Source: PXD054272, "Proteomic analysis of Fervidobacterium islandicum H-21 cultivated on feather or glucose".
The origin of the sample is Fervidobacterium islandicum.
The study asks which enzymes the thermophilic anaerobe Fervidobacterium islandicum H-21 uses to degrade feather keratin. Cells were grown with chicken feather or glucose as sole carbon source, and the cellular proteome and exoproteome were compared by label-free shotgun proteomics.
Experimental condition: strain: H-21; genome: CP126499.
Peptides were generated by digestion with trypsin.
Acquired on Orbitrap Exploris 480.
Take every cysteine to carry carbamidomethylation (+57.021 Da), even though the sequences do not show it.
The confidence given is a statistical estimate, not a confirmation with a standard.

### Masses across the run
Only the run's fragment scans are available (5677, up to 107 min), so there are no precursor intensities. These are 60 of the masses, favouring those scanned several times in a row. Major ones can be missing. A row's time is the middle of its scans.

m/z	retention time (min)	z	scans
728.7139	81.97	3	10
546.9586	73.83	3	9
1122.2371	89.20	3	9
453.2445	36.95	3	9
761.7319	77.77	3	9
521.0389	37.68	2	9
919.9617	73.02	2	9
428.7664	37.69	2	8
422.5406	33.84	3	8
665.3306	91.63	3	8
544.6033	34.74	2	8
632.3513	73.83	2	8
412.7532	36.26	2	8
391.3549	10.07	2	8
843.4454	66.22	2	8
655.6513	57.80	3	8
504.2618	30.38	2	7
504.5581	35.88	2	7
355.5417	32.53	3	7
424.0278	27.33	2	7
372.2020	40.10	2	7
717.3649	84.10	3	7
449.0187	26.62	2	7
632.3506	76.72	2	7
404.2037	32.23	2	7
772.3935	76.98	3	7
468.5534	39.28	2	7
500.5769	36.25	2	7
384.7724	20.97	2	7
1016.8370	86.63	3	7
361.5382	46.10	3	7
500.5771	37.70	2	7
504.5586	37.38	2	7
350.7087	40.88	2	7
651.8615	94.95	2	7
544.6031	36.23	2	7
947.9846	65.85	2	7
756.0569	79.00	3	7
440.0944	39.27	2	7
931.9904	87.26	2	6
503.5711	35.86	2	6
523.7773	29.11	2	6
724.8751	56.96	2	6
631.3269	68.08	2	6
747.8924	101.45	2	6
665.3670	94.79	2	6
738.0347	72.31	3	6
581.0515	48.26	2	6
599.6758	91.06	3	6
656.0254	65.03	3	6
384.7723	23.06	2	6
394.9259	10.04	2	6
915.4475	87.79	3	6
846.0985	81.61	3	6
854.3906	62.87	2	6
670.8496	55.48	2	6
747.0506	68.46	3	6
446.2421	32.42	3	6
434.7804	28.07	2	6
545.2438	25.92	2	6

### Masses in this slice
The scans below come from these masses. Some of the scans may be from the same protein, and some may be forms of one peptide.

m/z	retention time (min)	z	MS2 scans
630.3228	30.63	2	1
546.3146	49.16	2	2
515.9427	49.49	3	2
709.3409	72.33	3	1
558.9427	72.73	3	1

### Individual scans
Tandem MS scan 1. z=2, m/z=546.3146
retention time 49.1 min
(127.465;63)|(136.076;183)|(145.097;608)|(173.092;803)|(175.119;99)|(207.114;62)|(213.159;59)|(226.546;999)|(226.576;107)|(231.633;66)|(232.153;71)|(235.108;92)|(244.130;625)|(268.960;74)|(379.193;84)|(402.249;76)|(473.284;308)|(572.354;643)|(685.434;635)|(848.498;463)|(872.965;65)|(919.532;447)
Peptide call: TAAYIVAINR
Confidence: confident
Next best: n/a
Peak identities: 136.076 immonium Y, 145.097 a(2), 173.092 b(2), 175.119 y(1), 207.114 int. AY-CO, 213.159 int. IV, 235.108 int. AY, 244.130 b(3), 402.249 y(3), 473.284 y(4), 572.354 y(5), 685.434 y(6), 848.498 y(7), 919.532 y(8)

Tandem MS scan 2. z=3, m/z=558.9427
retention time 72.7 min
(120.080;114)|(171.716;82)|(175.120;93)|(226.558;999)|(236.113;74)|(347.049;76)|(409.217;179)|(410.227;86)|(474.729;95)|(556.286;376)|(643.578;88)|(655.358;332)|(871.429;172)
Peptide call: NKFGEVESEVFSFR
Confidence: fairly confident
Next best: n/a
Peak identities: 120.080 immonium F, 175.120 y(1), 409.217 y(3), 556.286 y(4), 655.358 y(5), 871.429 y(7)

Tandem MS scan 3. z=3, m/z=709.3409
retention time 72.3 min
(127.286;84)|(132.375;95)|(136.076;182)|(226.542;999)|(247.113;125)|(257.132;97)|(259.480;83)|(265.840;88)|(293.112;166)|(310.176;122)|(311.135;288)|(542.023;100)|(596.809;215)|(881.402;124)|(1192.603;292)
Peptide call: EAQAEYELPTLHFGTEYK
Confidence: tentative
Next best: n/a
Peak identities: 136.076 immonium Y, 310.176 y(2), 311.135 b(3)-H2O, 596.809 y(10)++, 881.402 y(7), 1192.603 y(10)

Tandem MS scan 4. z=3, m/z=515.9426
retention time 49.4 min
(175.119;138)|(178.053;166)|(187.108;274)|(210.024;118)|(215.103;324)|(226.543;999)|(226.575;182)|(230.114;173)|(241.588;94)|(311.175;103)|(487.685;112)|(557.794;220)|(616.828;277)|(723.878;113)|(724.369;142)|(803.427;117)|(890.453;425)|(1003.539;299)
Peptide call: VDVTQLSEKELER
Confidence: confident
Next best: n/a
Peak identities: 175.119 y(1), 187.108 a(2), 215.103 b(2), 230.114 int. TQ, 557.794 y(9)-NH3++, 616.828 y(10)++, 723.878 y(12)++, 803.427 y(6), 890.453 y(7), 1003.539 y(8)

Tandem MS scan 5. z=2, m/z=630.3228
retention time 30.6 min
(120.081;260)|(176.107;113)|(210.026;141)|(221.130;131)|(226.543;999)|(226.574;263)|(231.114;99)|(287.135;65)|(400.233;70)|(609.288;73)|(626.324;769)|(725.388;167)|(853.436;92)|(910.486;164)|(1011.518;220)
Peptide call: FTTGQVPEQPR
Confidence: confident
Next best: n/a
Peak identities: 120.081 immonium F, 221.130 a(2), 231.114 b(2)-H2O, 287.135 int. TGQ, 400.233 y(3), 609.288 y(5)-NH3, 626.324 y(5), 725.388 y(6), 853.436 y(7), 910.486 y(8), 1011.518 y(9)

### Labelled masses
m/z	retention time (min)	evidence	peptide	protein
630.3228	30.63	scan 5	FTTGQVPEQPR	Fibronectin type III domain-containing protein (A0AAI8CN36)
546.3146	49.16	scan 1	TAAYIVAINR	Glutamate dehydrogenase (A0AAI8CLY4)
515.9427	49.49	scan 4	VDVTQLSEKELER	Glutamate dehydrogenase (A0AAI8CLY4)
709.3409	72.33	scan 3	EAQAEYELPTLHFGTEYK (uncertain)	Fibronectin type III domain-containing protein (A0AAI8CN36), if the peptide is right
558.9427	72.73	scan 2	NKFGEVESEVFSFR	Fibronectin type III domain-containing protein (A0AAI8CN36)

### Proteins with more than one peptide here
- Scans 1 and 4: 2 peptides of Glutamate dehydrogenase (NA23_06835, A0AAI8CLY4). These scans cover residues 119-131 and 405-414 of its 427 residues.
- Scans 2 and 5: 2 peptides of Fibronectin type III domain-containing protein (NA23_09200, A0AAI8CN36). These scans cover residues 641-651 and 719-732 of its 1133 residues. Scan 3 may belong here too.